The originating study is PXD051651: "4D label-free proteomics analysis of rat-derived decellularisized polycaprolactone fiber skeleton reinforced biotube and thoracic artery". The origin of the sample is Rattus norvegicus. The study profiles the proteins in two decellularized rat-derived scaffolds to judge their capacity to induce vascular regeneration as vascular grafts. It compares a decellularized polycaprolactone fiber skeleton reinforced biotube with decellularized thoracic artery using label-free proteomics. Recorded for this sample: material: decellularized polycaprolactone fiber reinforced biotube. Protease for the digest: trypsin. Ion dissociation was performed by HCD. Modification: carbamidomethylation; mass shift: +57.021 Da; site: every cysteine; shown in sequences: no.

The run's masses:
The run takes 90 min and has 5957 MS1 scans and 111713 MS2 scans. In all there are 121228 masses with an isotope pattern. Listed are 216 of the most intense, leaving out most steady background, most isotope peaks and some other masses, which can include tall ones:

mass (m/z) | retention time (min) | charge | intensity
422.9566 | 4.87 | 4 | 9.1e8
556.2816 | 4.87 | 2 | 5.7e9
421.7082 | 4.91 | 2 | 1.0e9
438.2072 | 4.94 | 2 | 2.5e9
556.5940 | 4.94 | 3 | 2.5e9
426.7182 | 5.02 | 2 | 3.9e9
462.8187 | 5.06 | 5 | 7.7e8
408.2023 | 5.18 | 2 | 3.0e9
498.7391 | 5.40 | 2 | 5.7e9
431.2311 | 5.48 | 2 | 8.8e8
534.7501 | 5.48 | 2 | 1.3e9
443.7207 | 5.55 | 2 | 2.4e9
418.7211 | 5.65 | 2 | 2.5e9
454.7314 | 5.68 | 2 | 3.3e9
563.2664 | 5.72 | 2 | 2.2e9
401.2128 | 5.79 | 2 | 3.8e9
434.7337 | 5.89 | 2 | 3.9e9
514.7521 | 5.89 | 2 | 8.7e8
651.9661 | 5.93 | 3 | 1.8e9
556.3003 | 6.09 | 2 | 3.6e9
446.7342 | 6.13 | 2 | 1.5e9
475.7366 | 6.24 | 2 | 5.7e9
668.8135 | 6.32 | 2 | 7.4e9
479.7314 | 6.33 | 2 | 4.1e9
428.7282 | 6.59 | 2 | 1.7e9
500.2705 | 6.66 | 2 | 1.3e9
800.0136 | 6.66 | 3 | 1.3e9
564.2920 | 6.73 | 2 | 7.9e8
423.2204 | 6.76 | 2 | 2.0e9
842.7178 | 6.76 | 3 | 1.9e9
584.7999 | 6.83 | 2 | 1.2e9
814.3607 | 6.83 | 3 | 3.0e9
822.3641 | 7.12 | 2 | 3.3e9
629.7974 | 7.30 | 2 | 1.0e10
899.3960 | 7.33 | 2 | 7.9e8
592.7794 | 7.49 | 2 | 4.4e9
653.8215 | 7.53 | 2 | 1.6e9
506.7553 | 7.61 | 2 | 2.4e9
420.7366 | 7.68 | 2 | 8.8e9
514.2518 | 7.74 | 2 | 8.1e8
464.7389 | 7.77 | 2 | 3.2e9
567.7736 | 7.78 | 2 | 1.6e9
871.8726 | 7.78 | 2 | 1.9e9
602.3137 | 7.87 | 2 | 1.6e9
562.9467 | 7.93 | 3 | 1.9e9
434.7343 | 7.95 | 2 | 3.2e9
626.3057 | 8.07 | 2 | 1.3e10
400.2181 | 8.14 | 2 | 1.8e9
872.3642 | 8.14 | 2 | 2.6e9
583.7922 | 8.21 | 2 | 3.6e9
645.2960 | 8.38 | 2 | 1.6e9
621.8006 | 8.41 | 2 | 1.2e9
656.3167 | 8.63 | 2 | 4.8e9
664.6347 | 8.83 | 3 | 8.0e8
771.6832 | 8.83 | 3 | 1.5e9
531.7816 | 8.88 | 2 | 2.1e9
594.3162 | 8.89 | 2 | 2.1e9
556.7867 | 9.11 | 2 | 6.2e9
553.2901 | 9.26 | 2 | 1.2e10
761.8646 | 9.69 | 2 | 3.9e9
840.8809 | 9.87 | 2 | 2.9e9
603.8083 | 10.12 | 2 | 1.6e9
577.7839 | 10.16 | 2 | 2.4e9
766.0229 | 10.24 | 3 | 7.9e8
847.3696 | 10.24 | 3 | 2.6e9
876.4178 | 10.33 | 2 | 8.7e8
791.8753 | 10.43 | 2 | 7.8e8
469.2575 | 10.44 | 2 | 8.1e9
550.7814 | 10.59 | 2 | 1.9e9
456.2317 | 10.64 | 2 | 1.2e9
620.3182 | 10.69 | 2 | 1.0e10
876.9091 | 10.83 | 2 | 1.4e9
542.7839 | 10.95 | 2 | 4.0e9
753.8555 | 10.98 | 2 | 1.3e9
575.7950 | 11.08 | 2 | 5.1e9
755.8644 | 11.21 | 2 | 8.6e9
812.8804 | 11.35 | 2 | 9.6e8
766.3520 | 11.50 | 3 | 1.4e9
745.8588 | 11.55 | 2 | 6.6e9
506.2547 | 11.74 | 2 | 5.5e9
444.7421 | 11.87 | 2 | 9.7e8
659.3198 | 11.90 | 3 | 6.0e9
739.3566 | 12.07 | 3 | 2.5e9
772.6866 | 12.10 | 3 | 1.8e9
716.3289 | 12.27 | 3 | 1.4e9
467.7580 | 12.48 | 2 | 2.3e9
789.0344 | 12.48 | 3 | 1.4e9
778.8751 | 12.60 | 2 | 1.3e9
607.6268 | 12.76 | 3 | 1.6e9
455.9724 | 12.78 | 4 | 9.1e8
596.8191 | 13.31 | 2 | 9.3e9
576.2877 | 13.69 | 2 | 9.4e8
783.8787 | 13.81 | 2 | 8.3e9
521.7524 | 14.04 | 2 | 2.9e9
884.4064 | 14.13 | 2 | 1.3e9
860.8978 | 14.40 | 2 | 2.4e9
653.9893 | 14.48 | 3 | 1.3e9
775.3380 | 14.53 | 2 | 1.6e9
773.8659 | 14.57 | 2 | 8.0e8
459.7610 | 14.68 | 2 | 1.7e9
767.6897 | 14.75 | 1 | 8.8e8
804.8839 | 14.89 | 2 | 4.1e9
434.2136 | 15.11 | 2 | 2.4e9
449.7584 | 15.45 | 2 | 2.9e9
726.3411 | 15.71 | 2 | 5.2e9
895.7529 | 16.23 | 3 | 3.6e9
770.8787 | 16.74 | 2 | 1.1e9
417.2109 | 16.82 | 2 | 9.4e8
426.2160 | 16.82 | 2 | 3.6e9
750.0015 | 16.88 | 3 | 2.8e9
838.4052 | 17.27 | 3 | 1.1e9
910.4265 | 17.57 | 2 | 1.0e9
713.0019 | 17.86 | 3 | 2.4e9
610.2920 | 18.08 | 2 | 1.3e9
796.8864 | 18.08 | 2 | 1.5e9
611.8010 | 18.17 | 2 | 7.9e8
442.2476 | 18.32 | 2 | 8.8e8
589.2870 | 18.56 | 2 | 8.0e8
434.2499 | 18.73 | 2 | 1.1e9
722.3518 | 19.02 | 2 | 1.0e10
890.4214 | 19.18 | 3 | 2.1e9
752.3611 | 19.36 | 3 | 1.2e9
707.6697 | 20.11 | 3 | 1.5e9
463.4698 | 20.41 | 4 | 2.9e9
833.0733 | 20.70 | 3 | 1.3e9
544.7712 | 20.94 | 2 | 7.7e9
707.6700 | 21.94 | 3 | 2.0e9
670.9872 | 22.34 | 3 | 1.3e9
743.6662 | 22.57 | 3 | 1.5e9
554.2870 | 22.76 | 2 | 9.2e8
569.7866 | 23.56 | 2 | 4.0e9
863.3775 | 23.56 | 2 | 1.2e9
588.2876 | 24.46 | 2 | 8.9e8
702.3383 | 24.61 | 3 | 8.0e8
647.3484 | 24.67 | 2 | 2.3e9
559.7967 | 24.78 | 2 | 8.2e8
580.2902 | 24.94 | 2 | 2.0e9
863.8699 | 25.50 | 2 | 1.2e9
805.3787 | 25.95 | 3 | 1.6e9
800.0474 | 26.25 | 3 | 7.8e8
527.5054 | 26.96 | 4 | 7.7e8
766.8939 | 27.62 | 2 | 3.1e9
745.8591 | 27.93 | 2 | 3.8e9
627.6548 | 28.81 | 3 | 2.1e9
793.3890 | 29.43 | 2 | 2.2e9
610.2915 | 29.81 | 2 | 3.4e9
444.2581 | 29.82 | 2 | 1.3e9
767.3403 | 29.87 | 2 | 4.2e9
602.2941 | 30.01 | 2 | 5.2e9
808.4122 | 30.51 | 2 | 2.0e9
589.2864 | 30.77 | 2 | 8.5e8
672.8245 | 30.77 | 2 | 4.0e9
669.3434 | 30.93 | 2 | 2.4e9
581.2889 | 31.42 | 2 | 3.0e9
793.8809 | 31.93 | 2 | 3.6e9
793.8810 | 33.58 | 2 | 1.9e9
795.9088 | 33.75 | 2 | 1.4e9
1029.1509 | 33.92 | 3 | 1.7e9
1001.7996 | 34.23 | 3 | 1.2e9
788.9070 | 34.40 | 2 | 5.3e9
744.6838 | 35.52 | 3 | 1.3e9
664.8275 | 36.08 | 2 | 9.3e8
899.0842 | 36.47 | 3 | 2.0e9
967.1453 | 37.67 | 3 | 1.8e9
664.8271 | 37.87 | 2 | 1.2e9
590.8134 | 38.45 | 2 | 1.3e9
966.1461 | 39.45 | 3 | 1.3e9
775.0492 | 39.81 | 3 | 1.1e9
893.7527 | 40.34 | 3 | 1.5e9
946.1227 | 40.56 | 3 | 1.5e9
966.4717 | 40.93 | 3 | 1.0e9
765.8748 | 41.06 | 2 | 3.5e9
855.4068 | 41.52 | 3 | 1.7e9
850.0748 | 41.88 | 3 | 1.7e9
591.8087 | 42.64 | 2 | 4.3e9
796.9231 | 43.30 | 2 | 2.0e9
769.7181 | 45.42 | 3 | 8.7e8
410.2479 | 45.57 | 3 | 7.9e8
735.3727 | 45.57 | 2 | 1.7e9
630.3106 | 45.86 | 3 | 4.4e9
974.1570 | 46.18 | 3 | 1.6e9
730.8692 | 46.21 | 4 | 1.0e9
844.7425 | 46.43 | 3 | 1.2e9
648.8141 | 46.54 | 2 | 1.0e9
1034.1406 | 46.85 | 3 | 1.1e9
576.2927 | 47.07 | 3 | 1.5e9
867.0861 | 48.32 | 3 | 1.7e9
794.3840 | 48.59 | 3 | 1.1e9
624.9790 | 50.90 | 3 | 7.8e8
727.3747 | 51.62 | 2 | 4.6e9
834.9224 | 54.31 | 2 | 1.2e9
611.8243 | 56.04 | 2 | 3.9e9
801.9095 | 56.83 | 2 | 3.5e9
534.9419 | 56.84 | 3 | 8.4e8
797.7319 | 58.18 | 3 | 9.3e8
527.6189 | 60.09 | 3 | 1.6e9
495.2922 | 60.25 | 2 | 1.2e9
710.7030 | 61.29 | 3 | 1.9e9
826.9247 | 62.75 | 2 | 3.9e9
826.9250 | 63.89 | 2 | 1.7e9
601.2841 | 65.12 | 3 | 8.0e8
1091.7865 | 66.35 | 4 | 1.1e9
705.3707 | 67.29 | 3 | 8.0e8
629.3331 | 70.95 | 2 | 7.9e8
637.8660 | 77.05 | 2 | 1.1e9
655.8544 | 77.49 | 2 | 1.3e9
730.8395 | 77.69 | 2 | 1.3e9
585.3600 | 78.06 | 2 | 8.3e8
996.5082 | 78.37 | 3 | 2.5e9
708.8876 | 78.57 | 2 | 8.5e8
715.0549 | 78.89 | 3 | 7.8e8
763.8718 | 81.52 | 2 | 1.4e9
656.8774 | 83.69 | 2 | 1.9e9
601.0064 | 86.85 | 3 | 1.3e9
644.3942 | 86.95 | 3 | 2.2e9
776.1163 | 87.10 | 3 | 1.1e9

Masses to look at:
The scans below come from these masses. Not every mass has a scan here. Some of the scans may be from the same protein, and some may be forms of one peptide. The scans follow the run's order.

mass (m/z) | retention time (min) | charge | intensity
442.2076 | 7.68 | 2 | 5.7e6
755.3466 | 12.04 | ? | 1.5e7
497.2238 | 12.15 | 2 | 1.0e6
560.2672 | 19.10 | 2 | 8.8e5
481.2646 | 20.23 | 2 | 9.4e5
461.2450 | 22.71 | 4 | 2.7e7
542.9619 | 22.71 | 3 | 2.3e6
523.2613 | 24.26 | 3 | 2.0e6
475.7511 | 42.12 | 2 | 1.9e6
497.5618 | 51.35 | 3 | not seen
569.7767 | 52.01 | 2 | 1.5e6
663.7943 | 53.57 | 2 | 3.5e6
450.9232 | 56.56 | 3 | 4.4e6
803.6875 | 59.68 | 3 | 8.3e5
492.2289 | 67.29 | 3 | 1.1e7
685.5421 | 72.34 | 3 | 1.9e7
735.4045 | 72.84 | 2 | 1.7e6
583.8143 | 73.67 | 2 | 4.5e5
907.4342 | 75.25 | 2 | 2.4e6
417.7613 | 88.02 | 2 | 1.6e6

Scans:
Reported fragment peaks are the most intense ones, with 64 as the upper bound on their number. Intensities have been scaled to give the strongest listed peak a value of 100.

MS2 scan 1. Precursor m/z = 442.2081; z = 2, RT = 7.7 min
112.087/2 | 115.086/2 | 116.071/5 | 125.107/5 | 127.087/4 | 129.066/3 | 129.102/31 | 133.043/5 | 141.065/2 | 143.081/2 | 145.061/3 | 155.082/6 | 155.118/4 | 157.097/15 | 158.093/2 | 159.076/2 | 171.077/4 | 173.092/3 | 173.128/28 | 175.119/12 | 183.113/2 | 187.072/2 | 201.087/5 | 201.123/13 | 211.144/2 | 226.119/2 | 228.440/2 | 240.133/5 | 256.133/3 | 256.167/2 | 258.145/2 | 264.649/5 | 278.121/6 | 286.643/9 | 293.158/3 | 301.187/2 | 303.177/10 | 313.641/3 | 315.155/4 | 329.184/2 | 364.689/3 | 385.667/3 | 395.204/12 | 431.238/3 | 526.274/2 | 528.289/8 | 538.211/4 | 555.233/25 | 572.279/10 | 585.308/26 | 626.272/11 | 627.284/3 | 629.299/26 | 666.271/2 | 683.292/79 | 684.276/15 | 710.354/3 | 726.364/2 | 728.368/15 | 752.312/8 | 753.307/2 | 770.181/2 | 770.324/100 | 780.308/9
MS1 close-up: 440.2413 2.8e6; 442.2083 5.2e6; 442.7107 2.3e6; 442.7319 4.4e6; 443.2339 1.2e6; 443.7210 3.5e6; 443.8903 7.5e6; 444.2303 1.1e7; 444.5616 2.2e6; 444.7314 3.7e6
Candidate peptides:
  LSGACGYR	99%
Protein: Neutrophil antibiotic peptide NP-1 (Q62716) (or a close relative)
Matched peaks:
112.087/2 R-NH3 immonium | 115.086/2 none | 116.071/5 none | 125.107/5 none | 127.087/4 none | 129.066/3 int. GA | 129.102/31 none | 133.043/5 C(cam) immonium | 141.065/2 none | 143.081/2 none | 145.061/3 int. SG | 155.082/6 none | 155.118/4 none | 157.097/15 none | 158.093/2 y1-NH3 | 159.076/2 none | 171.077/4 none | 173.092/3 none | 173.128/28 a2 | 175.119/12 y1 | 183.113/2 b2-H2O | 187.072/2 none | 201.087/5 none | 201.123/13 b2 | 211.144/2 none | 226.119/2 none | 228.440/2 none | 240.133/5 b3-H2O | 256.133/3 none | 256.167/2 none | 258.145/2 b3 | 264.649/5 none | 278.121/6 y4(2+) | 286.643/9 none | 293.158/3 none | 301.187/2 a4 | 303.177/10 none | 313.641/3 y5(2+) | 315.155/4 none | 329.184/2 b4 | 364.689/3 none | 385.667/3 y7(2+) | 395.204/12 y3 | 431.238/3 none | 526.274/2 none | 528.289/8 none | 538.211/4 y4-NH3 | 555.233/25 y4 | 572.279/10 none | 585.308/26 none | 626.272/11 y5 | 627.284/3 none | 629.299/26 none | 666.271/2 y6-NH3 | 683.292/79 y6 | 684.276/15 none | 710.354/3 none | 726.364/2 none | 728.368/15 none | 752.312/8 y7-H2O | 753.307/2 none | 770.181/2 none | 770.324/100 y7 | 780.308/9 none

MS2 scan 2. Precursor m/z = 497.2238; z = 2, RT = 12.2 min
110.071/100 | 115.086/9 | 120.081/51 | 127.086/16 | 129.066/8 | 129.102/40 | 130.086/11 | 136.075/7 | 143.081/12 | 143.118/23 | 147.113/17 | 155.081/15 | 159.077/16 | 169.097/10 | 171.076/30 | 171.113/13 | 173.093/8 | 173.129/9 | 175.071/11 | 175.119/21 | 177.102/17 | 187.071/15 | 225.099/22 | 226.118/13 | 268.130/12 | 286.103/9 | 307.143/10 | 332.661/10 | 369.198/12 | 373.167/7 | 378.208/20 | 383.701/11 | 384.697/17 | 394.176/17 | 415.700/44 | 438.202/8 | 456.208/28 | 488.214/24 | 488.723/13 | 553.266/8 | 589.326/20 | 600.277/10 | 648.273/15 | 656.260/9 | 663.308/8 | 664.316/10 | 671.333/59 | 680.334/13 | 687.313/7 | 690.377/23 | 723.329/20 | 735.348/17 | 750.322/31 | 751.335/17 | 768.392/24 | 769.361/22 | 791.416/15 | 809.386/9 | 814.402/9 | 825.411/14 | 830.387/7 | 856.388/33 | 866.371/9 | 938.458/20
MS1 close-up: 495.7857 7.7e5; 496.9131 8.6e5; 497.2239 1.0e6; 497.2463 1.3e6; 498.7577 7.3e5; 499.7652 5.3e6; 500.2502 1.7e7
Candidate peptides:
  HSLFDSCK	90%
Protein: Solute carrier family 15 member 4 (Slc15a4, O09014)
Matched peaks:
110.071/100 H immonium | 115.086/9 none | 120.081/51 F immonium | 127.086/16 none | 129.066/8 none | 129.102/40 y1-H2O | 130.086/11 y1-NH3 | 136.075/7 none | 143.081/12 none | 143.118/23 none | 147.113/17 y1 | 155.081/15 none | 159.077/16 none | 169.097/10 none | 171.076/30 none | 171.113/13 none | 173.093/8 none | 173.129/9 none | 175.071/11 none | 175.119/21 none | 177.102/17 none | 187.071/15 none | 225.099/22 b2 | 226.118/13 none | 268.130/12 none | 286.103/9 none | 307.143/10 y2 | 332.661/10 none | 369.198/12 none | 373.167/7 none | 378.208/20 none | 383.701/11 none | 384.697/17 none | 394.176/17 y3 | 415.700/44 none | 438.202/8 none | 456.208/28 none | 488.214/24 prec-H2O(2+) | 488.723/13 none | 553.266/8 none | 589.326/20 none | 600.277/10 b5 | 648.273/15 none | 656.260/9 y5 | 663.308/8 none | 664.316/10 none | 671.333/59 none | 680.334/13 none | 687.313/7 b6 | 690.377/23 none | 723.329/20 none | 735.348/17 none | 750.322/31 none | 751.335/17 y6-H2O | 768.392/24 none | 769.361/22 y6 | 791.416/15 none | 809.386/9 none | 814.402/9 none | 825.411/14 none | 830.387/7 none | 856.388/33 y7 | 866.371/9 none | 938.458/20 none

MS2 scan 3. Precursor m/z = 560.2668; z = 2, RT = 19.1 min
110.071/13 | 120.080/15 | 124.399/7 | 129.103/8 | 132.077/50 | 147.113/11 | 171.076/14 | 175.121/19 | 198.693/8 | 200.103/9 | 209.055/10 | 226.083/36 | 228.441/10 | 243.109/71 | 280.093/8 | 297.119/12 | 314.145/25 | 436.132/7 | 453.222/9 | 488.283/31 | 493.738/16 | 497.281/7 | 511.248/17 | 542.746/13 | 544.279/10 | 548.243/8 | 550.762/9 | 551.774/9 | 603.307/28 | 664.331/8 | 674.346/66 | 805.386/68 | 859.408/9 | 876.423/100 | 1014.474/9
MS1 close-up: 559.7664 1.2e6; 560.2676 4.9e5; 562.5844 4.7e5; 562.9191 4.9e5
Candidate peptides:
  NQAMADALER at M+1	99%
Protein: P-type phospholipid transporter (Abca1, A0A8I5ZLK5)
Matched peaks:
110.071/13 none | 120.080/15 none | 124.399/7 none | 129.103/8 none | 132.077/50 none | 147.113/11 none | 171.076/14 none | 175.121/19 y1 | 198.693/8 none | 200.103/9 int. QA | 209.055/10 none | 226.083/36 b2-NH3 | 228.441/10 none | 243.109/71 b2 | 280.093/8 none | 297.119/12 b3-NH3 | 314.145/25 b3 | 436.132/7 none | 453.222/9 none | 488.283/31 y4 | 493.738/16 y9-H2O(2+) | 497.281/7 none | 511.248/17 none | 542.746/13 none | 544.279/10 none | 548.243/8 none | 550.762/9 prec-H2O(2+) | 551.774/9 none | 603.307/28 y5 | 664.331/8 none | 674.346/66 y6 | 805.386/68 y7 | 859.408/9 none | 876.423/100 y8 | 1014.474/9 none

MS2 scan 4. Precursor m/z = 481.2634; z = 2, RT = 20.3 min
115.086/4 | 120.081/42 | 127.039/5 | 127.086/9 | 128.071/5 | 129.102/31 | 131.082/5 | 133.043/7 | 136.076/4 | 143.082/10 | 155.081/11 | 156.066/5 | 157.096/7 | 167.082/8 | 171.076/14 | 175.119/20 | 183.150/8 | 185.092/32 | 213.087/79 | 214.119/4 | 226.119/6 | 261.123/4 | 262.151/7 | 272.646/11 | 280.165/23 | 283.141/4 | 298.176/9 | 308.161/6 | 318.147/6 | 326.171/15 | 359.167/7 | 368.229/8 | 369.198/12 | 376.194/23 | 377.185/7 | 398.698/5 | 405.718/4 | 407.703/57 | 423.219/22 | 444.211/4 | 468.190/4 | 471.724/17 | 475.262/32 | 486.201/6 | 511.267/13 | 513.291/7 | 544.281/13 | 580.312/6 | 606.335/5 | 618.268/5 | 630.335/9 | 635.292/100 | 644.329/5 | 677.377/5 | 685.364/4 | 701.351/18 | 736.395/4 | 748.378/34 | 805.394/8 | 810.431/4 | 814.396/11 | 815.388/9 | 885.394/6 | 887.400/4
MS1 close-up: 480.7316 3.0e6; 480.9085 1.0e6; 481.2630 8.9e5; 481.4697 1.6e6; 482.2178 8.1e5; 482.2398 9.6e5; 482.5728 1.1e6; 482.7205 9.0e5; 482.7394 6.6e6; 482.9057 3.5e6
Candidate peptides:
  AAAAAGVFAGR	90%
Protein: Solute carrier family 15 member 4 (Slc15a4, O09014)
Matched peaks:
115.086/4 a2 | 120.081/42 F immonium | 127.039/5 none | 127.086/9 none | 128.071/5 none | 129.102/31 none | 131.082/5 none | 133.043/7 none | 136.076/4 none | 143.082/10 b2 | 155.081/11 none | 156.066/5 none | 157.096/7 none | 167.082/8 none | 171.076/14 none | 175.119/20 y1 | 183.150/8 none | 185.092/32 none | 213.087/79 none | 214.119/4 b3 | 226.119/6 none | 261.123/4 none | 262.151/7 none | 272.646/11 none | 280.165/23 none | 283.141/4 none | 298.176/9 none | 308.161/6 none | 318.147/6 none | 326.171/15 none | 359.167/7 none | 368.229/8 none | 369.198/12 none | 376.194/23 none | 377.185/7 none | 398.698/5 none | 405.718/4 none | 407.703/57 none | 423.219/22 none | 444.211/4 none | 468.190/4 none | 471.724/17 none | 475.262/32 none | 486.201/6 none | 511.267/13 none | 513.291/7 none | 544.281/13 none | 580.312/6 none | 606.335/5 y6 | 618.268/5 none | 630.335/9 none | 635.292/100 none | 644.329/5 none | 677.377/5 y7 | 685.364/4 none | 701.351/18 none | 736.395/4 none | 748.378/34 none | 805.394/8 none | 810.431/4 none | 814.396/11 none | 815.388/9 none | 885.394/6 none | 887.400/4 none

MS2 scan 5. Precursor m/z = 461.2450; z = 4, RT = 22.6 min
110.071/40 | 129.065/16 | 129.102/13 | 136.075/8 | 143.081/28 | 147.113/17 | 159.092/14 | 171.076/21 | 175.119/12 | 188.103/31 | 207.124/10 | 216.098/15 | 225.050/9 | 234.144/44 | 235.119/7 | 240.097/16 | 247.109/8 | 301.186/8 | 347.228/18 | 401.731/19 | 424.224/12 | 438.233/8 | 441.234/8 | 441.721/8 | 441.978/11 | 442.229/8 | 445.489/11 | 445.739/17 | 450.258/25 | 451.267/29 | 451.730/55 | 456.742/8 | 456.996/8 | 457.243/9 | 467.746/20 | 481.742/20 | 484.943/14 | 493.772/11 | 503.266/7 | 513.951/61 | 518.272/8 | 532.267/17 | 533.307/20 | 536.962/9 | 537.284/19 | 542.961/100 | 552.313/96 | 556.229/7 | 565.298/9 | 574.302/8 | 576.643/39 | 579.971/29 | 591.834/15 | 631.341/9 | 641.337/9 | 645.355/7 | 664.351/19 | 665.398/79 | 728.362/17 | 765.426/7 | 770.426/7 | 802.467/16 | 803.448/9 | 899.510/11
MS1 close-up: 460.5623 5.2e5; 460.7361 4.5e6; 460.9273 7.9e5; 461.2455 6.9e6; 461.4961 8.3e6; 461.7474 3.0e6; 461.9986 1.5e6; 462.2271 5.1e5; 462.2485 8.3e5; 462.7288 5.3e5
Candidate peptides:
  NTSSNRPVSPHLTIYR	99%
Protein: Succinate dehydrogenase cytochrome b560 subunit, mitochondrial (Sdhc, F7FI92)
Matched peaks:
110.071/40 H immonium | 129.065/16 none | 129.102/13 none | 136.075/8 Y immonium | 143.081/28 none | 147.113/17 none | 159.092/14 none | 171.076/21 none | 175.119/12 y1 | 188.103/31 a2 | 207.124/10 int. PH-CO | 216.098/15 b2 | 225.050/9 none | 234.144/44 none | 235.119/7 int. PH | 240.097/16 none | 247.109/8 none | 301.186/8 none | 347.228/18 none | 401.731/19 y6(2+) | 424.224/12 none | 438.233/8 none | 441.234/8 none | 441.721/8 none | 441.978/11 none | 442.229/8 none | 445.489/11 none | 445.739/17 none | 450.258/25 y7(2+) | 451.267/29 y3 | 451.730/55 none | 456.742/8 prec-H2O(4+) | 456.996/8 prec-H2O(4+) isotope | 457.243/9 prec-H2O(4+) 2nd isotope | 467.746/20 none | 481.742/20 none | 484.943/14 y12(3+) | 493.772/11 y8(2+) | 503.266/7 none | 513.951/61 y13(3+) | 518.272/8 int. PVSPH | 532.267/17 none | 533.307/20 none | 536.962/9 none | 537.284/19 none | 542.961/100 y14(3+) | 552.313/96 y4 | 556.229/7 none | 565.298/9 none | 574.302/8 none | 576.643/39 y15(3+) | 579.971/29 none | 591.834/15 y10(2+) | 631.341/9 none | 641.337/9 none | 645.355/7 none | 664.351/19 none | 665.398/79 y5 | 728.362/17 none | 765.426/7 none | 770.426/7 y13(2+) | 802.467/16 none | 803.448/9 none | 899.510/11 y7

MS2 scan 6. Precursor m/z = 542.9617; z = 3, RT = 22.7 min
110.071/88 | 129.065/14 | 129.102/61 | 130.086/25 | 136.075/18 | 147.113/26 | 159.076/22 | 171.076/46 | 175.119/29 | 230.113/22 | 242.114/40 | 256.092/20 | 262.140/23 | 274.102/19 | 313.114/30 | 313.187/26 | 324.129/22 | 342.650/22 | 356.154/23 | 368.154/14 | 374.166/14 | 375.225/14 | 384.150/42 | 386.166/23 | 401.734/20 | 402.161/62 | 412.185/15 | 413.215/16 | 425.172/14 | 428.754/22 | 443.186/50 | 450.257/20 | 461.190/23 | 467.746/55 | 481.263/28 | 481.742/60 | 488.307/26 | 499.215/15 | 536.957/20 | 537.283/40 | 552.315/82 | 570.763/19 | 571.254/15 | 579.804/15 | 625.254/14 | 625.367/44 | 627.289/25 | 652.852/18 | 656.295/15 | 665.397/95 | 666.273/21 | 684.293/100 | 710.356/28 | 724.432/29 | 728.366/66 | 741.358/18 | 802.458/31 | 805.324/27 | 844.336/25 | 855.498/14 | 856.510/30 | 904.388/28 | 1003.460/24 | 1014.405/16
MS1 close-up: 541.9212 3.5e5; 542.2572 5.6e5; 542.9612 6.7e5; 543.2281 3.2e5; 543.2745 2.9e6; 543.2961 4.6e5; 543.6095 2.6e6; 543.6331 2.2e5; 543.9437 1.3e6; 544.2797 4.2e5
Compared with scan 5, this peptide measures about 215.09 Da lighter. The two peak together, so the shorter may have broken off the longer in the ion source. Shared peaks include that scan's y1, y4, y5, y6(2+) and y7(2+).
Candidate peptides:
  SSNRPVSPHLTIYR	85%
Protein: Succinate dehydrogenase cytochrome b560 subunit, mitochondrial (Sdhc, F7FI92)
Matched peaks:
110.071/88 H immonium | 129.065/14 none | 129.102/61 none | 130.086/25 none | 136.075/18 Y immonium | 147.113/26 none | 159.076/22 none | 171.076/46 none | 175.119/29 y1 | 230.113/22 none | 242.114/40 none | 256.092/20 none | 262.140/23 none | 274.102/19 none | 313.114/30 none | 313.187/26 none | 324.129/22 none | 342.650/22 none | 356.154/23 none | 368.154/14 none | 374.166/14 none | 375.225/14 none | 384.150/42 none | 386.166/23 none | 401.734/20 y6(2+) | 402.161/62 none | 412.185/15 none | 413.215/16 b8(2+) | 425.172/14 none | 428.754/22 none | 443.186/50 none | 450.257/20 y7(2+) | 461.190/23 none | 467.746/55 none | 481.263/28 none | 481.742/60 b9(2+) | 488.307/26 none | 499.215/15 none | 536.957/20 prec-H2O(3+) | 537.283/40 prec-NH3(3+) | 552.315/82 y4 | 570.763/19 none | 571.254/15 none | 579.804/15 b11-H2O(2+) | 625.254/14 none | 625.367/44 none | 627.289/25 none | 652.852/18 none | 656.295/15 none | 665.397/95 y5 | 666.273/21 none | 684.293/100 none | 710.356/28 b7-H2O | 724.432/29 none | 728.366/66 b7 | 741.358/18 none | 802.458/31 y6 | 805.324/27 none | 844.336/25 none | 855.498/14 none | 856.510/30 none | 904.388/28 none | 1003.460/24 none | 1014.405/16 none

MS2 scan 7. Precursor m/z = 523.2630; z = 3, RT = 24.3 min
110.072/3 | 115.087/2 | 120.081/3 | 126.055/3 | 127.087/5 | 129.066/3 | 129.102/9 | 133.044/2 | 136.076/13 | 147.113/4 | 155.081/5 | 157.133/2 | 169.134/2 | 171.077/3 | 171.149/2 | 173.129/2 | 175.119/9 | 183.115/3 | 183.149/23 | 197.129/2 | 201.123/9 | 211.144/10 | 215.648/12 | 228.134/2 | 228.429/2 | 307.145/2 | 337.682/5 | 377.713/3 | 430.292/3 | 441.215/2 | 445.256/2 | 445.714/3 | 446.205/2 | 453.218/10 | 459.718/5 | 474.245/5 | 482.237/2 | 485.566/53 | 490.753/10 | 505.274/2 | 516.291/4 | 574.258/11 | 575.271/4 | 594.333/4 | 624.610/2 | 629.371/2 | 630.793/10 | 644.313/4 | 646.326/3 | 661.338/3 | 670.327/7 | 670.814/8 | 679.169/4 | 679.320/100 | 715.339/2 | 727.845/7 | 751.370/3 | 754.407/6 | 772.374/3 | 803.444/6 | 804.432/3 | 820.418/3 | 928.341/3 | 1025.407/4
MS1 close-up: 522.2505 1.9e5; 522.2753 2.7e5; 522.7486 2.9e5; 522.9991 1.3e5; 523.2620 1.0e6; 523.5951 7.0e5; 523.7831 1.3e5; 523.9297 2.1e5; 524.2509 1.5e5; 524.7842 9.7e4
Candidate peptides:
  LPPLNDEDEDVRR	99%
Protein: P-type phospholipid transporter (Abca1, A0A8I5ZLK5)
Matched peaks:
110.072/3 none | 115.087/2 none | 120.081/3 none | 126.055/3 none | 127.087/5 none | 129.066/3 none | 129.102/9 none | 133.044/2 none | 136.076/13 none | 147.113/4 none | 155.081/5 none | 157.133/2 none | 169.134/2 none | 171.077/3 none | 171.149/2 none | 173.129/2 none | 175.119/9 y1 | 183.115/3 none | 183.149/23 a2 | 197.129/2 none | 201.123/9 none | 211.144/10 b2 | 215.648/12 y3(2+) | 228.134/2 int. LN | 228.429/2 none | 307.145/2 none | 337.682/5 y5(2+) | 377.713/3 none | 430.292/3 y3 | 441.215/2 none | 445.256/2 none | 445.714/3 none | 446.205/2 none | 453.218/10 y11(3+) | 459.718/5 y7(2+) | 474.245/5 none | 482.237/2 none | 485.566/53 y12(3+) | 490.753/10 none | 505.274/2 none | 516.291/4 none | 574.258/11 y9(2+) | 575.271/4 none | 594.333/4 none | 624.610/2 none | 629.371/2 none | 630.793/10 y10(2+) | 644.313/4 none | 646.326/3 none | 661.338/3 none | 670.327/7 none | 670.814/8 none | 679.169/4 none | 679.320/100 y11(2+) | 715.339/2 none | 727.845/7 y12(2+) | 751.370/3 none | 754.407/6 none | 772.374/3 none | 803.444/6 none | 804.432/3 none | 820.418/3 none | 928.341/3 none | 1025.407/4 none

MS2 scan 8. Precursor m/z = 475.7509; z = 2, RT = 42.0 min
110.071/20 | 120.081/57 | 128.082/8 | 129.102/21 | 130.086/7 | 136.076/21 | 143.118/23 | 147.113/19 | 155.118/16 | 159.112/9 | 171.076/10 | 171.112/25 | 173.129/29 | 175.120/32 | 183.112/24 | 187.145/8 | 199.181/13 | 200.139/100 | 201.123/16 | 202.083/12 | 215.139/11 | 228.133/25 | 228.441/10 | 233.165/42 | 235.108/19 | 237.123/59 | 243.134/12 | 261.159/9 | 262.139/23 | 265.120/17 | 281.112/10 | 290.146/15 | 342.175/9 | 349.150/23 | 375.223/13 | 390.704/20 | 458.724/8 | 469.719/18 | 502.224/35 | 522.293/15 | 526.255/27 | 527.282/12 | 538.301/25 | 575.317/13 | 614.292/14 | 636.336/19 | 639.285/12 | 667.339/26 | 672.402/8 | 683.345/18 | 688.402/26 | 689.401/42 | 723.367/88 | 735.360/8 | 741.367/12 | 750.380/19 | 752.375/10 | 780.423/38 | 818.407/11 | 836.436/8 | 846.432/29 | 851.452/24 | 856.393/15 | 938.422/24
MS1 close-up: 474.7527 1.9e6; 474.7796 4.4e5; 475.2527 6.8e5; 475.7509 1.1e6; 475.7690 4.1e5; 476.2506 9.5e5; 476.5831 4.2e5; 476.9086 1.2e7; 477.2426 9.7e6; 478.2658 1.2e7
Candidate peptides:
  NLSNFLDK	95%
Protein: Phosphatidylinositol-binding clathrin assembly protein (Picalm, O55012) (or a close relative)
Matched peaks:
110.071/20 none | 120.081/57 F immonium | 128.082/8 none | 129.102/21 y1-H2O | 130.086/7 y1-NH3 | 136.076/21 none | 143.118/23 none | 147.113/19 y1 | 155.118/16 none | 159.112/9 none | 171.076/10 none | 171.112/25 none | 173.129/29 none | 175.120/32 none | 183.112/24 none | 187.145/8 none | 199.181/13 none | 200.139/100 a2 | 201.123/16 none | 202.083/12 none | 215.139/11 none | 228.133/25 b2 | 228.441/10 none | 233.165/42 none | 235.108/19 none | 237.123/59 none | 243.134/12 none | 261.159/9 none | 262.139/23 y2 | 265.120/17 none | 281.112/10 none | 290.146/15 none | 342.175/9 none | 349.150/23 int. SNF | 375.223/13 y3 | 390.704/20 none | 458.724/8 none | 469.719/18 none | 502.224/35 none | 522.293/15 y4 | 526.255/27 none | 527.282/12 none | 538.301/25 none | 575.317/13 none | 614.292/14 none | 636.336/19 y5 | 639.285/12 none | 667.339/26 none | 672.402/8 none | 683.345/18 none | 688.402/26 none | 689.401/42 none | 723.367/88 y6 | 735.360/8 none | 741.367/12 none | 750.380/19 none | 752.375/10 none | 780.423/38 none | 818.407/11 none | 836.436/8 none | 846.432/29 none | 851.452/24 none | 856.393/15 none | 938.422/24 none

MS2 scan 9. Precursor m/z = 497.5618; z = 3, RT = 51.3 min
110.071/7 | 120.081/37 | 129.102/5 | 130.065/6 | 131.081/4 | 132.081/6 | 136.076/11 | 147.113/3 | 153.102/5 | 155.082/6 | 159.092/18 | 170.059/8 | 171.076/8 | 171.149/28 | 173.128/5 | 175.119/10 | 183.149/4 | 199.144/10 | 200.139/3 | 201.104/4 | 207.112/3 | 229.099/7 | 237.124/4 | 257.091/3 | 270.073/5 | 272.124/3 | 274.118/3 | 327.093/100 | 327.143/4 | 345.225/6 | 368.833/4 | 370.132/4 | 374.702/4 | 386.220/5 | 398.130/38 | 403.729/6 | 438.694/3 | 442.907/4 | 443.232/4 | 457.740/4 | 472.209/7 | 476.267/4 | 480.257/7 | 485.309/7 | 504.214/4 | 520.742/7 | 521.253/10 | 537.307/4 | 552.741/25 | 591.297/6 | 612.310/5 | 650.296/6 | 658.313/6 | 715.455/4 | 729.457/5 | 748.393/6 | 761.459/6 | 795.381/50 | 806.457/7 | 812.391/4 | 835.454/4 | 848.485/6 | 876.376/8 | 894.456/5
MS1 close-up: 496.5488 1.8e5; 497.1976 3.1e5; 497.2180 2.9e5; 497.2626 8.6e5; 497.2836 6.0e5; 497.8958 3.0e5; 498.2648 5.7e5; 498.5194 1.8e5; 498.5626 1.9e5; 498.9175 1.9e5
Candidate peptides:
  WSLPMAM[+15.9949]SVCHR	98%
Protein: Succinate dehydrogenase cytochrome b560 subunit, mitochondrial (Sdhc, F7FI92)
Matched peaks:
110.071/7 H immonium | 120.081/37 none | 129.102/5 none | 130.065/6 none | 131.081/4 none | 132.081/6 none | 136.076/11 none | 147.113/3 none | 153.102/5 none | 155.082/6 none | 159.092/18 W immonium | 170.059/8 none | 171.076/8 none | 171.149/28 none | 173.128/5 none | 175.119/10 y1 | 183.149/4 none | 199.144/10 none | 200.139/3 none | 201.104/4 none | 207.112/3 none | 229.099/7 none | 237.124/4 none | 257.091/3 none | 270.073/5 none | 272.124/3 none | 274.118/3 b2 | 327.093/100 none | 327.143/4 none | 345.225/6 none | 368.833/4 none | 370.132/4 none | 374.702/4 none | 386.220/5 none | 398.130/38 none | 403.729/6 none | 438.694/3 y7(2+) | 442.907/4 none | 443.232/4 none | 457.740/4 none | 472.209/7 y3 | 476.267/4 none | 480.257/7 none | 485.309/7 none | 504.214/4 y8(2+) | 520.742/7 y9-CH4SO(2+) | 521.253/10 none | 537.307/4 none | 552.741/25 y9(2+) | 591.297/6 none | 612.310/5 none | 650.296/6 none | 658.313/6 y5 | 715.455/4 none | 729.457/5 none | 748.393/6 none | 761.459/6 none | 795.381/50 none | 806.457/7 none | 812.391/4 none | 835.454/4 none | 848.485/6 none | 876.376/8 y7 | 894.456/5 none

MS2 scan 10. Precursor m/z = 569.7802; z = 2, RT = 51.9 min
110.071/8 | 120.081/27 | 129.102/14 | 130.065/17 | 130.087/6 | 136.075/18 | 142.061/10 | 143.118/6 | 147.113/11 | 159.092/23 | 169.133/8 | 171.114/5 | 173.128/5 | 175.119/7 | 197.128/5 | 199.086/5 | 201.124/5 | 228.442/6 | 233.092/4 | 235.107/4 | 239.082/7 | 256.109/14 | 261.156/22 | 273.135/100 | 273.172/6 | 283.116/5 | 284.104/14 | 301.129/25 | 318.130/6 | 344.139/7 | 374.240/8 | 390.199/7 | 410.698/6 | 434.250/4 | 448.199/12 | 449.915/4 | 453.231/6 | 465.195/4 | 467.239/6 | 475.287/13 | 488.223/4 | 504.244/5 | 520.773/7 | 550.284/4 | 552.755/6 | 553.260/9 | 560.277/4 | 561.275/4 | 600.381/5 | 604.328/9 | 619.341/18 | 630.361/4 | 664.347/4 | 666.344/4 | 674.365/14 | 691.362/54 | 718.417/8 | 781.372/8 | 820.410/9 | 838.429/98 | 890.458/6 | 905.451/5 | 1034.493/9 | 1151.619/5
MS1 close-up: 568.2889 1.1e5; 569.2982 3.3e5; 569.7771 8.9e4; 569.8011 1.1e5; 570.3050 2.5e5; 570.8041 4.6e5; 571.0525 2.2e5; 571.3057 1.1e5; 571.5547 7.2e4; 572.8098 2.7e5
Candidate peptides:
  NWFSETLNK	99%
Protein: Apolipoprotein C-I (Apoc1, P19939)
Matched peaks:
110.071/8 none | 120.081/27 F immonium | 129.102/14 y1-H2O | 130.065/17 none | 130.087/6 y1-NH3 | 136.075/18 none | 142.061/10 none | 143.118/6 none | 147.113/11 y1 | 159.092/23 W immonium | 169.133/8 none | 171.114/5 none | 173.128/5 none | 175.119/7 none | 197.128/5 none | 199.086/5 none | 201.124/5 none | 228.442/6 none | 233.092/4 none | 235.107/4 int. FS | 239.082/7 none | 256.109/14 none | 261.156/22 y2 | 273.135/100 a2 | 273.172/6 none | 283.116/5 b2-H2O | 284.104/14 b2-NH3 | 301.129/25 b2 | 318.130/6 int. SET | 344.139/7 none | 374.240/8 y3 | 390.199/7 none | 410.698/6 none | 434.250/4 none | 448.199/12 b3 | 449.915/4 none | 453.231/6 none | 465.195/4 int. FSET | 467.239/6 none | 475.287/13 y4 | 488.223/4 none | 504.244/5 y8-NH3(2+) | 520.773/7 none | 550.284/4 none | 552.755/6 none | 553.260/9 none | 560.277/4 none | 561.275/4 none | 600.381/5 none | 604.328/9 y5 | 619.341/18 none | 630.361/4 none | 664.347/4 none | 666.344/4 none | 674.365/14 none | 691.362/54 y6 | 718.417/8 none | 781.372/8 none | 820.410/9 y7-H2O | 838.429/98 y7 | 890.458/6 none | 905.451/5 none | 1034.493/9 none | 1151.619/5 none

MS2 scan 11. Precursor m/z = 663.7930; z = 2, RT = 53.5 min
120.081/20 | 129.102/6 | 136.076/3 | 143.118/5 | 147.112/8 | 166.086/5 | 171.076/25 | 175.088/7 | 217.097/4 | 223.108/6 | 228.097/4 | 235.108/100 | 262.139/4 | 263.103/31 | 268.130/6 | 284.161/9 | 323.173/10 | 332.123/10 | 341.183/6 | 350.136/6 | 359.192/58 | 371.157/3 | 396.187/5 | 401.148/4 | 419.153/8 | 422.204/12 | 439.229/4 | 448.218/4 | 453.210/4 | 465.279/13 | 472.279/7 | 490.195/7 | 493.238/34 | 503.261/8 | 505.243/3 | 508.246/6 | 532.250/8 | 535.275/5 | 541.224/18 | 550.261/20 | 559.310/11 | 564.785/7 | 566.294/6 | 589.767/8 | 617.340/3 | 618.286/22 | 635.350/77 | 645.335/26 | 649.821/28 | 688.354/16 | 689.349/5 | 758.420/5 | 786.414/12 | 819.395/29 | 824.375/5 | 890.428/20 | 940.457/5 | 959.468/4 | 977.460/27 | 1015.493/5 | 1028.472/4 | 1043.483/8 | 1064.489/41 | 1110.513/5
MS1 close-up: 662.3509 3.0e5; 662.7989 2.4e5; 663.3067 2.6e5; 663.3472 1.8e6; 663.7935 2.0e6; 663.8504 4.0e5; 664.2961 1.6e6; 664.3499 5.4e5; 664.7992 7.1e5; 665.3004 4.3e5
Candidate peptides:
  DFSSAMESLPDK	90%
Protein: Apolipoprotein C-I (Apoc1, P19939)
Matched peaks:
120.081/20 F immonium | 129.102/6 y1-H2O | 136.076/3 none | 143.118/5 none | 147.112/8 y1 | 166.086/5 none | 171.076/25 none | 175.088/7 none | 217.097/4 none | 223.108/6 none | 228.097/4 none | 235.108/100 a2 | 262.139/4 y2 | 263.103/31 b2 | 268.130/6 none | 284.161/9 none | 323.173/10 none | 332.123/10 b3-H2O | 341.183/6 y3-H2O | 350.136/6 b3 | 359.192/58 y3 | 371.157/3 none | 396.187/5 none | 401.148/4 none | 419.153/8 b4-H2O | 422.204/12 none | 439.229/4 none | 448.218/4 none | 453.210/4 none | 465.279/13 none | 472.279/7 y4 | 490.195/7 b5-H2O | 493.238/34 none | 503.261/8 none | 505.243/3 none | 508.246/6 none | 532.250/8 none | 535.275/5 none | 541.224/18 none | 550.261/20 none | 559.310/11 y5 | 564.785/7 none | 566.294/6 none | 589.767/8 none | 617.340/3 none | 618.286/22 none | 635.350/77 none | 645.335/26 none | 649.821/28 none | 688.354/16 y6 | 689.349/5 none | 758.420/5 none | 786.414/12 none | 819.395/29 y7 | 824.375/5 none | 890.428/20 y8 | 940.457/5 none | 959.468/4 none | 977.460/27 y9 | 1015.493/5 none | 1028.472/4 none | 1043.483/8 none | 1064.489/41 y10 | 1110.513/5 none

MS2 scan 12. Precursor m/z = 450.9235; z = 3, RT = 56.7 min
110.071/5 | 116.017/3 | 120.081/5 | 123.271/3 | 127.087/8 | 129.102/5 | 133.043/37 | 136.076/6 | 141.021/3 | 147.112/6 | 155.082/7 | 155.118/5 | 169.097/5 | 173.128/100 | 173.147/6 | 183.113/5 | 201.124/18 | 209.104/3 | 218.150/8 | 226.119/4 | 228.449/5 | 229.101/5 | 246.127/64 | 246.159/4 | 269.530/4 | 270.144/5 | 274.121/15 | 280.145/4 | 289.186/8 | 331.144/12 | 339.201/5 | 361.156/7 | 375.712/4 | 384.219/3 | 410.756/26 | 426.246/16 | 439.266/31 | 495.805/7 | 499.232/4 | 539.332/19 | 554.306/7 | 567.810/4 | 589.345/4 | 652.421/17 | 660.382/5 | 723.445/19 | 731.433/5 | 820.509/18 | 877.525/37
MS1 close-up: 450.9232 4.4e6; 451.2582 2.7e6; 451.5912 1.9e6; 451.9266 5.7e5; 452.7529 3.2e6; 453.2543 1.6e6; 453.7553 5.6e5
Candidate peptides:
  SLCLGPALIHAAK	99%
Protein: Succinate dehydrogenase cytochrome b560 subunit, mitochondrial (Sdhc, F7FI92)
Matched peaks:
110.071/5 H immonium | 116.017/3 none | 120.081/5 none | 123.271/3 none | 127.087/8 int. GP-CO | 129.102/5 y1-H2O | 133.043/37 C(cam) immonium | 136.076/6 none | 141.021/3 none | 147.112/6 y1 | 155.082/7 int. GP | 155.118/5 none | 169.097/5 int. PA | 173.128/100 a2 | 173.147/6 none | 183.113/5 b2-H2O | 201.124/18 b2 | 209.104/3 int. HA | 218.150/8 y2 | 226.119/4 int. GPA | 228.449/5 none | 229.101/5 none | 246.127/64 int. LC-CO | 246.159/4 none | 269.530/4 none | 270.144/5 none | 274.121/15 int. LC | 280.145/4 none | 289.186/8 y3 | 331.144/12 int. CLG | 339.201/5 int. LGPA | 361.156/7 b3 | 375.712/4 none | 384.219/3 y11(3+) | 410.756/26 y8(2+) | 426.246/16 y4 | 439.266/31 y9(2+) | 495.805/7 y10(2+) | 499.232/4 none | 539.332/19 y5 | 554.306/7 none | 567.810/4 none | 589.345/4 none | 652.421/17 y6 | 660.382/5 none | 723.445/19 y7 | 731.433/5 none | 820.509/18 y8 | 877.525/37 y9

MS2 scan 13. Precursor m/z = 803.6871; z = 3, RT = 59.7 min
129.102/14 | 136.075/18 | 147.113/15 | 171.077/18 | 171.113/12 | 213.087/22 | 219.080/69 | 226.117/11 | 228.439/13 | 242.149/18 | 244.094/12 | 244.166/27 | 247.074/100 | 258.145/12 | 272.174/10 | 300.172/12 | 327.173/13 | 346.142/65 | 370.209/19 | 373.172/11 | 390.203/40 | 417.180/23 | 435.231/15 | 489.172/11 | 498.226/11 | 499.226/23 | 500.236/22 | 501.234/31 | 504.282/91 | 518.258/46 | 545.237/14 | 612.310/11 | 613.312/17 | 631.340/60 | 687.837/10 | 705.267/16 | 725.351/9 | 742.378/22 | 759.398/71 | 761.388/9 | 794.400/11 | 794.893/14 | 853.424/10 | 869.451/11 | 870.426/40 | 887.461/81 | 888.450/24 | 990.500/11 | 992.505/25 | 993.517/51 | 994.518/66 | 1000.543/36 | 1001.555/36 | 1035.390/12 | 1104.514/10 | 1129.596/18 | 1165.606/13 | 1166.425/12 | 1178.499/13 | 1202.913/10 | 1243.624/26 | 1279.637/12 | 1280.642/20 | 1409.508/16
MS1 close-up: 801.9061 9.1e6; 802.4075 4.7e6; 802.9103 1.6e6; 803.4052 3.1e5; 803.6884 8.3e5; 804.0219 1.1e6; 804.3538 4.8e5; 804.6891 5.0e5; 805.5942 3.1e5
Candidate peptides:
  DMVAQCESNMNELQQLQNEK	99%
Protein: Serine/threonine-protein kinase 10 (Stk10, E9PTG8)
Matched peaks:
129.102/14 y1-H2O | 136.075/18 none | 147.113/15 y1 | 171.077/18 none | 171.113/12 int. VA | 213.087/22 none | 219.080/69 a2 | 226.117/11 none | 228.439/13 none | 242.149/18 int. LQ | 244.094/12 int. NE | 244.166/27 none | 247.074/100 b2 | 258.145/12 y2-H2O | 272.174/10 none | 300.172/12 none | 327.173/13 none | 346.142/65 b3 | 370.209/19 int. LQQ | 373.172/11 y3-NH3 | 390.203/40 y3 | 417.180/23 b4 | 435.231/15 y7-H2O(2+) | 489.172/11 int. AQCE | 498.226/11 none | 499.226/23 none | 500.236/22 none | 501.234/31 y4-NH3 | 504.282/91 none | 518.258/46 y4 | 545.237/14 b5 | 612.310/11 none | 613.312/17 y10-H2O(2+) | 631.340/60 y5 | 687.837/10 y11(2+) | 705.267/16 b6 | 725.351/9 none | 742.378/22 y6-NH3 | 759.398/71 y6 | 761.388/9 none | 794.400/11 none | 794.893/14 none | 853.424/10 none | 869.451/11 y7-H2O | 870.426/40 y7-NH3 | 887.461/81 y7 | 888.450/24 none | 990.500/11 none | 992.505/25 none | 993.517/51 none | 994.518/66 none | 1000.543/36 y8 | 1001.555/36 none | 1035.390/12 b9 | 1104.514/10 none | 1129.596/18 y9 | 1165.606/13 none | 1166.425/12 b10 | 1178.499/13 none | 1202.913/10 none | 1243.624/26 y10 | 1279.637/12 none | 1280.642/20 none | 1409.508/16 b12

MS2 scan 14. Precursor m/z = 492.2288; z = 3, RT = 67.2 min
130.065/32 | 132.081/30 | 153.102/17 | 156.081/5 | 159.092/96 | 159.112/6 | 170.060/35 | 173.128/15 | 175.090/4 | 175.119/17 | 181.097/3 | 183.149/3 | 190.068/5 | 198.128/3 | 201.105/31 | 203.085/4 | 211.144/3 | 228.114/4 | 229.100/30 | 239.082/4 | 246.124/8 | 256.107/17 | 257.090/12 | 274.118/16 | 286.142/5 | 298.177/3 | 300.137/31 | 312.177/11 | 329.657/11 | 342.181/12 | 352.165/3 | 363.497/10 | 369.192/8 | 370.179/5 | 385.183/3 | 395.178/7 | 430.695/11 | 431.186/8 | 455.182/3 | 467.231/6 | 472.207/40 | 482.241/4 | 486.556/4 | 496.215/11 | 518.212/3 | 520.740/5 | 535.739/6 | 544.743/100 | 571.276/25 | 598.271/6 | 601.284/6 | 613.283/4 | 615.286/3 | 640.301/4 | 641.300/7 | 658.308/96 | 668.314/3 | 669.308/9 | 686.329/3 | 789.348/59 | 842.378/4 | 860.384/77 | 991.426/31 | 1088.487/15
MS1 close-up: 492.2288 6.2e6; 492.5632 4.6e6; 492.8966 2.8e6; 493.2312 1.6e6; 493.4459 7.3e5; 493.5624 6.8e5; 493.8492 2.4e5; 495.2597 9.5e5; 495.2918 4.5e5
Compared with scan 9, this peptide measures about 16.00 Da lighter. The peaks in common include scan 9's b2, y1, y3 and y5. Moved by the same mass, divided by the ion's charge: that scan's y7 to 860.384, y7(2+) to 430.695, y8(2+) to 496.215, y9(2+) to 544.743.
Candidate peptides:
  WSLPMAMSVCHR	99%
Protein: Succinate dehydrogenase cytochrome b560 subunit, mitochondrial (Sdhc, F7FI92)
Matched peaks:
130.065/32 none | 132.081/30 none | 153.102/17 none | 156.081/5 none | 159.092/96 W immonium | 159.112/6 none | 170.060/35 none | 173.128/15 none | 175.090/4 int. MA-CO | 175.119/17 y1 | 181.097/3 none | 183.149/3 int. LP-CO | 190.068/5 none | 198.128/3 none | 201.105/31 int. PM-CO | 203.085/4 int. MA | 211.144/3 int. LP | 228.114/4 none | 229.100/30 int. PM | 239.082/4 none | 246.124/8 a2 | 256.107/17 b2-H2O | 257.090/12 none | 274.118/16 b2 | 286.142/5 y4(2+) | 298.177/3 int. SLP | 300.137/31 int. PMA | 312.177/11 y2 | 329.657/11 y5(2+) | 342.181/12 none | 352.165/3 none | 363.497/10 y9(3+) | 369.192/8 b3-H2O | 370.179/5 none | 385.183/3 none | 395.178/7 y6(2+) | 430.695/11 y7(2+) | 431.186/8 none | 455.182/3 y3-NH3 | 467.231/6 none | 472.207/40 y3 | 482.241/4 none | 486.556/4 prec-NH3(3+) | 496.215/11 y8(2+) | 518.212/3 int. PMAMS | 520.740/5 none | 535.739/6 y9-H2O(2+) | 544.743/100 y9(2+) | 571.276/25 y4 | 598.271/6 none | 601.284/6 y10(2+) | 613.283/4 none | 615.286/3 none | 640.301/4 y5-H2O | 641.300/7 none | 658.308/96 y5 | 668.314/3 b6-H2O | 669.308/9 none | 686.329/3 b6 | 789.348/59 y6 | 842.378/4 y7-H2O | 860.384/77 y7 | 991.426/31 y8 | 1088.487/15 y9

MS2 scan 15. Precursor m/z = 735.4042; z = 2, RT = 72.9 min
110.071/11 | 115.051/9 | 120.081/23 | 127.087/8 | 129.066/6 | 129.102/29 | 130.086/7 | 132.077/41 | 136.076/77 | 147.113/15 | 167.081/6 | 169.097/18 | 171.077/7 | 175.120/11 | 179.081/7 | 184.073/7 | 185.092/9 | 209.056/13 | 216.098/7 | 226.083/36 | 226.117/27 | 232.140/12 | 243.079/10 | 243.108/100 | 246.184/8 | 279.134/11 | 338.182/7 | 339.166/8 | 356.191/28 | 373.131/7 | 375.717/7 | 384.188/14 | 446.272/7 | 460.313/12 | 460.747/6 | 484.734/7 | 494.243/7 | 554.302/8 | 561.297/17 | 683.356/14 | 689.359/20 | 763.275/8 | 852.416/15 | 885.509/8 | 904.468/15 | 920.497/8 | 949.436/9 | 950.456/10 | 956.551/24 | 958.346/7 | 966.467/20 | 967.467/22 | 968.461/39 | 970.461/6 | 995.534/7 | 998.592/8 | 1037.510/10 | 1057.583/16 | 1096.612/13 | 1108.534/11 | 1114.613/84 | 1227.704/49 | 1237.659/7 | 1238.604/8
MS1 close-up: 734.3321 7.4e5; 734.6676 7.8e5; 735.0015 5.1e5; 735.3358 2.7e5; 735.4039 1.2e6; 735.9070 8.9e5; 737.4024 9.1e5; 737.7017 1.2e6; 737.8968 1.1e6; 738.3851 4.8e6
Candidate peptides:
  NQLGTGYYLTLVK	99%
Protein: P-type phospholipid transporter (Abca1, A0A8I5ZLK5)
Matched peaks:
110.071/11 none | 115.051/9 none | 120.081/23 none | 127.087/8 none | 129.066/6 none | 129.102/29 y1-H2O | 130.086/7 y1-NH3 | 132.077/41 none | 136.076/77 Y immonium | 147.113/15 y1 | 167.081/6 none | 169.097/18 none | 171.077/7 none | 175.120/11 none | 179.081/7 none | 184.073/7 none | 185.092/9 none | 209.056/13 none | 216.098/7 int. GTG | 226.083/36 b2-NH3 | 226.117/27 none | 232.140/12 none | 243.079/10 none | 243.108/100 b2 | 246.184/8 y2 | 279.134/11 none | 338.182/7 b3-H2O | 339.166/8 b3-NH3 | 356.191/28 b3 | 373.131/7 none | 375.717/7 none | 384.188/14 none | 446.272/7 none | 460.313/12 y4 | 460.747/6 none | 484.734/7 none | 494.243/7 none | 554.302/8 none | 561.297/17 none | 683.356/14 none | 689.359/20 none | 763.275/8 none | 852.416/15 none | 885.509/8 none | 904.468/15 none | 920.497/8 none | 949.436/9 none | 950.456/10 none | 956.551/24 y8 | 958.346/7 none | 966.467/20 none | 967.467/22 none | 968.461/39 none | 970.461/6 none | 995.534/7 none | 998.592/8 none | 1037.510/10 none | 1057.583/16 y9 | 1096.612/13 y10-H2O | 1108.534/11 none | 1114.613/84 y10 | 1227.704/49 y11 | 1237.659/7 none | 1238.604/8 none
Another precursor seems to contribute: EMEENFALEAANYQDTIGR, charge 3, m/z 734.33; its peaks: y1 175.120, y2 232.140, y4 446.272, y5 561.297, y6 689.359, y7 852.416, y8 966.467, y10 1108.534

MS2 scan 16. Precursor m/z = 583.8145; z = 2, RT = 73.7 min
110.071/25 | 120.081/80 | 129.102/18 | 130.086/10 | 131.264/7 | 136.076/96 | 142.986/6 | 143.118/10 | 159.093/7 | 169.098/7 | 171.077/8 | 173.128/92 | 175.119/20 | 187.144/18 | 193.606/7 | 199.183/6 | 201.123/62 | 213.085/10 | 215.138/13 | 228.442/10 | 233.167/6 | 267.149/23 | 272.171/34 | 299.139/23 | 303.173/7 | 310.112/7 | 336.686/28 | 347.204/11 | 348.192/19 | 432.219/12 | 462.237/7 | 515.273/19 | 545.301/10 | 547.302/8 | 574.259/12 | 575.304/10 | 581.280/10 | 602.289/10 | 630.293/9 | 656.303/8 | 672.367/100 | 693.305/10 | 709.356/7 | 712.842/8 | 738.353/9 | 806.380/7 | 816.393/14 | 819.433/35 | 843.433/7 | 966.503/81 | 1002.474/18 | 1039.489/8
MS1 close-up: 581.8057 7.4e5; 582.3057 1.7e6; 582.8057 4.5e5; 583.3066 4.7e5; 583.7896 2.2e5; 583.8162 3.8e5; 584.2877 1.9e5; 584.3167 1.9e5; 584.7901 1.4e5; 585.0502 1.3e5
Candidate peptides:
  TVFFPLDTAR	99%
Protein: Peroxisomal membrane protein PMP34 (Slc25a17, B2GUY8)
Matched peaks:
110.071/25 none | 120.081/80 F immonium | 129.102/18 none | 130.086/10 none | 131.264/7 none | 136.076/96 none | 142.986/6 none | 143.118/10 none | 159.093/7 none | 169.098/7 none | 171.077/8 none | 173.128/92 a2 | 175.119/20 y1 | 187.144/18 none | 193.606/7 none | 199.183/6 none | 201.123/62 b2 | 213.085/10 none | 215.138/13 none | 228.442/10 none | 233.167/6 none | 267.149/23 none | 272.171/34 none | 299.139/23 none | 303.173/7 none | 310.112/7 none | 336.686/28 y6(2+) | 347.204/11 y3 | 348.192/19 b3 | 432.219/12 none | 462.237/7 none | 515.273/19 none | 545.301/10 none | 547.302/8 none | 574.259/12 none | 575.304/10 none | 581.280/10 none | 602.289/10 none | 630.293/9 none | 656.303/8 none | 672.367/100 y6 | 693.305/10 none | 709.356/7 none | 712.842/8 none | 738.353/9 none | 806.380/7 none | 816.393/14 none | 819.433/35 y7 | 843.433/7 none | 966.503/81 y8 | 1002.474/18 none | 1039.489/8 none

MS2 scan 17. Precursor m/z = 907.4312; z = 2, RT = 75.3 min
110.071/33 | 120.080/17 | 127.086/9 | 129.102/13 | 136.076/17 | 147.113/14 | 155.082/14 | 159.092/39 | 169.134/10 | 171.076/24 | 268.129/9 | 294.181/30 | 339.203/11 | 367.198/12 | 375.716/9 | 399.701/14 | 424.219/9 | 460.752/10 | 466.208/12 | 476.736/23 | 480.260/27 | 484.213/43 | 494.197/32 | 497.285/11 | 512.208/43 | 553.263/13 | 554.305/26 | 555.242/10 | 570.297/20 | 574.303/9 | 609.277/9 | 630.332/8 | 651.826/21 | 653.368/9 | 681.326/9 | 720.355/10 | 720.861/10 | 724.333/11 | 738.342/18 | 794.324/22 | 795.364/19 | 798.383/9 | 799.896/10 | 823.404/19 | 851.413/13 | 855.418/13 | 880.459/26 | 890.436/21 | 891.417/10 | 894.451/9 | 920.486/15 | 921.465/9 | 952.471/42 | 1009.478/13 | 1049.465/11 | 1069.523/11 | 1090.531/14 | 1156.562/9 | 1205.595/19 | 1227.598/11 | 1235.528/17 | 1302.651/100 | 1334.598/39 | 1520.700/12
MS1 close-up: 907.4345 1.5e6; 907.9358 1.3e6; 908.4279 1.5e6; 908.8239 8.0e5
Candidate peptides:
  SEASHPPVDEWVWFK	99%
Protein: Basigin (Bsg, P26453)
Matched peaks:
110.071/33 H immonium | 120.080/17 F immonium | 127.086/9 none | 129.102/13 y1-H2O | 136.076/17 none | 147.113/14 y1 | 155.082/14 none | 159.092/39 W immonium | 169.134/10 none | 171.076/24 none | 268.129/9 none | 294.181/30 y2 | 339.203/11 none | 367.198/12 none | 375.716/9 none | 399.701/14 none | 424.219/9 none | 460.752/10 none | 466.208/12 none | 476.736/23 none | 480.260/27 y3 | 484.213/43 a5 | 494.197/32 b5-H2O | 497.285/11 none | 512.208/43 b5 | 553.263/13 none | 554.305/26 none | 555.242/10 none | 570.297/20 none | 574.303/9 none | 609.277/9 none | 630.332/8 none | 651.826/21 y10(2+) | 653.368/9 none | 681.326/9 none | 720.355/10 y11(2+) | 720.861/10 y11(2+) isotope | 724.333/11 int. PPVDEW | 738.342/18 none | 794.324/22 none | 795.364/19 none | 798.383/9 none | 799.896/10 none | 823.404/19 none | 851.413/13 none | 855.418/13 none | 880.459/26 none | 890.436/21 none | 891.417/10 none | 894.451/9 y6 | 920.486/15 none | 921.465/9 none | 952.471/42 none | 1009.478/13 y7 | 1049.465/11 b10 | 1069.523/11 none | 1090.531/14 y8-H2O | 1156.562/9 none | 1205.595/19 y9 | 1227.598/11 none | 1235.528/17 b11 | 1302.651/100 y10 | 1334.598/39 b12 | 1520.700/12 none

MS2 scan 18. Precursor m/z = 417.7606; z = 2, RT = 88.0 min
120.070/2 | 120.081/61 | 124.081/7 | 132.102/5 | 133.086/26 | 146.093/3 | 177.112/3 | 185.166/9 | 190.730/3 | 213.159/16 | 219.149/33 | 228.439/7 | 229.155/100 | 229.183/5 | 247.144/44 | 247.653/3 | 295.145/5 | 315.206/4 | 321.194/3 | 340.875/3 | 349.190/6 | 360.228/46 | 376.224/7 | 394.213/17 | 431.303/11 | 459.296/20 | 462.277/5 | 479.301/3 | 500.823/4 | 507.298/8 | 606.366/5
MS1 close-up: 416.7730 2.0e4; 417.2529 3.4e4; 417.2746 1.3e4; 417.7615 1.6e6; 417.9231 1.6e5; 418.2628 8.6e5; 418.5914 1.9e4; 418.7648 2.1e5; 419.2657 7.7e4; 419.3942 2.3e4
Candidate peptides:
  FVLVFPL	95%
Protein: Succinate dehydrogenase cytochrome b560 subunit, mitochondrial (Sdhc, F7FI92)
Matched peaks:
120.070/2 none | 120.081/61 F immonium | 124.081/7 none | 132.102/5 y1 | 133.086/26 none | 146.093/3 none | 177.112/3 none | 185.166/9 int. VL-CO | 190.730/3 none | 213.159/16 int. VL | 219.149/33 a2 | 228.439/7 none | 229.155/100 y2 | 229.183/5 none | 247.144/44 b2 | 247.653/3 none | 295.145/5 none | 315.206/4 none | 321.194/3 none | 340.875/3 none | 349.190/6 none | 360.228/46 b3 | 376.224/7 y3 | 394.213/17 none | 431.303/11 a4 | 459.296/20 b4 | 462.277/5 none | 479.301/3 none | 500.823/4 none | 507.298/8 none | 606.366/5 b5

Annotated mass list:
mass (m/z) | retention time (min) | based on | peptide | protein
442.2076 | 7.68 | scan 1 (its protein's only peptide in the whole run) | LSGACGYR | Neutrophil antibiotic peptide NP-1 (Q62716) (or a close relative) (rests on one peptide)
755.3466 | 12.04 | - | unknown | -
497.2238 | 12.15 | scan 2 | HSLFDSCK | Slc15a4
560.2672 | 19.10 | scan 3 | NQAMADALER at M+1 | Abca1
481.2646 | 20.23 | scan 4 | AAAAAGVFAGR | Slc15a4
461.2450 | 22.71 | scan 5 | NTSSNRPVSPHLTIYR | Sdhc
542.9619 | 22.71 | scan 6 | SSNRPVSPHLTIYR | Sdhc
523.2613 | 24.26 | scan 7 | LPPLNDEDEDVRR | Abca1
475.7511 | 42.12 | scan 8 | NLSNFLDK | Picalm (or a close relative)
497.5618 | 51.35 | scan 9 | WSLPMAM[+15.9949]SVCHR | Sdhc
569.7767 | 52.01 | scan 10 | NWFSETLNK | Apoc1
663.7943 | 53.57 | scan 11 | DFSSAMESLPDK | Apoc1
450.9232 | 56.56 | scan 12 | SLCLGPALIHAAK | Sdhc
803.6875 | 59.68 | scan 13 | DMVAQCESNMNELQQLQNEK | Stk10
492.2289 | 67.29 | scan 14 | WSLPMAMSVCHR | Sdhc
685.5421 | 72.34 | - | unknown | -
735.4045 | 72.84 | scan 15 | NQLGTGYYLTLVK | Abca1
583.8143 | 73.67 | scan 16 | TVFFPLDTAR | Slc25a17
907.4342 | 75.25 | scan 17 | SEASHPPVDEWVWFK | Bsg
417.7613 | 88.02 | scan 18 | FVLVFPL | Sdhc

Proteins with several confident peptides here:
- Scans 2 and 4: 2 peptides of Solute carrier family 15 member 4 (Slc15a4, O09014). These scans cover residues 14-24 and 292-299 of its 572 residues.
- Scans 3, 7 and 15: 3 peptides of P-type phospholipid transporter (Abca1, A0A8I5ZLK5). These scans cover residues 1120-1132, 1827-1836 and 1887-1899 of its 2263 residues.
- Scans 5, 6, 9, 12, 14 and 18: 5 peptides of Succinate dehydrogenase cytochrome b560 subunit, mitochondrial (Sdhc, F7FI92). These scans cover residues 45-72 and 105-124 of its 169 residues.
- Scans 10 and 11: 2 peptides of Apolipoprotein C-I (Apoc1, P19939). These scans cover residues 29-40 and 70-78 of its 88 residues.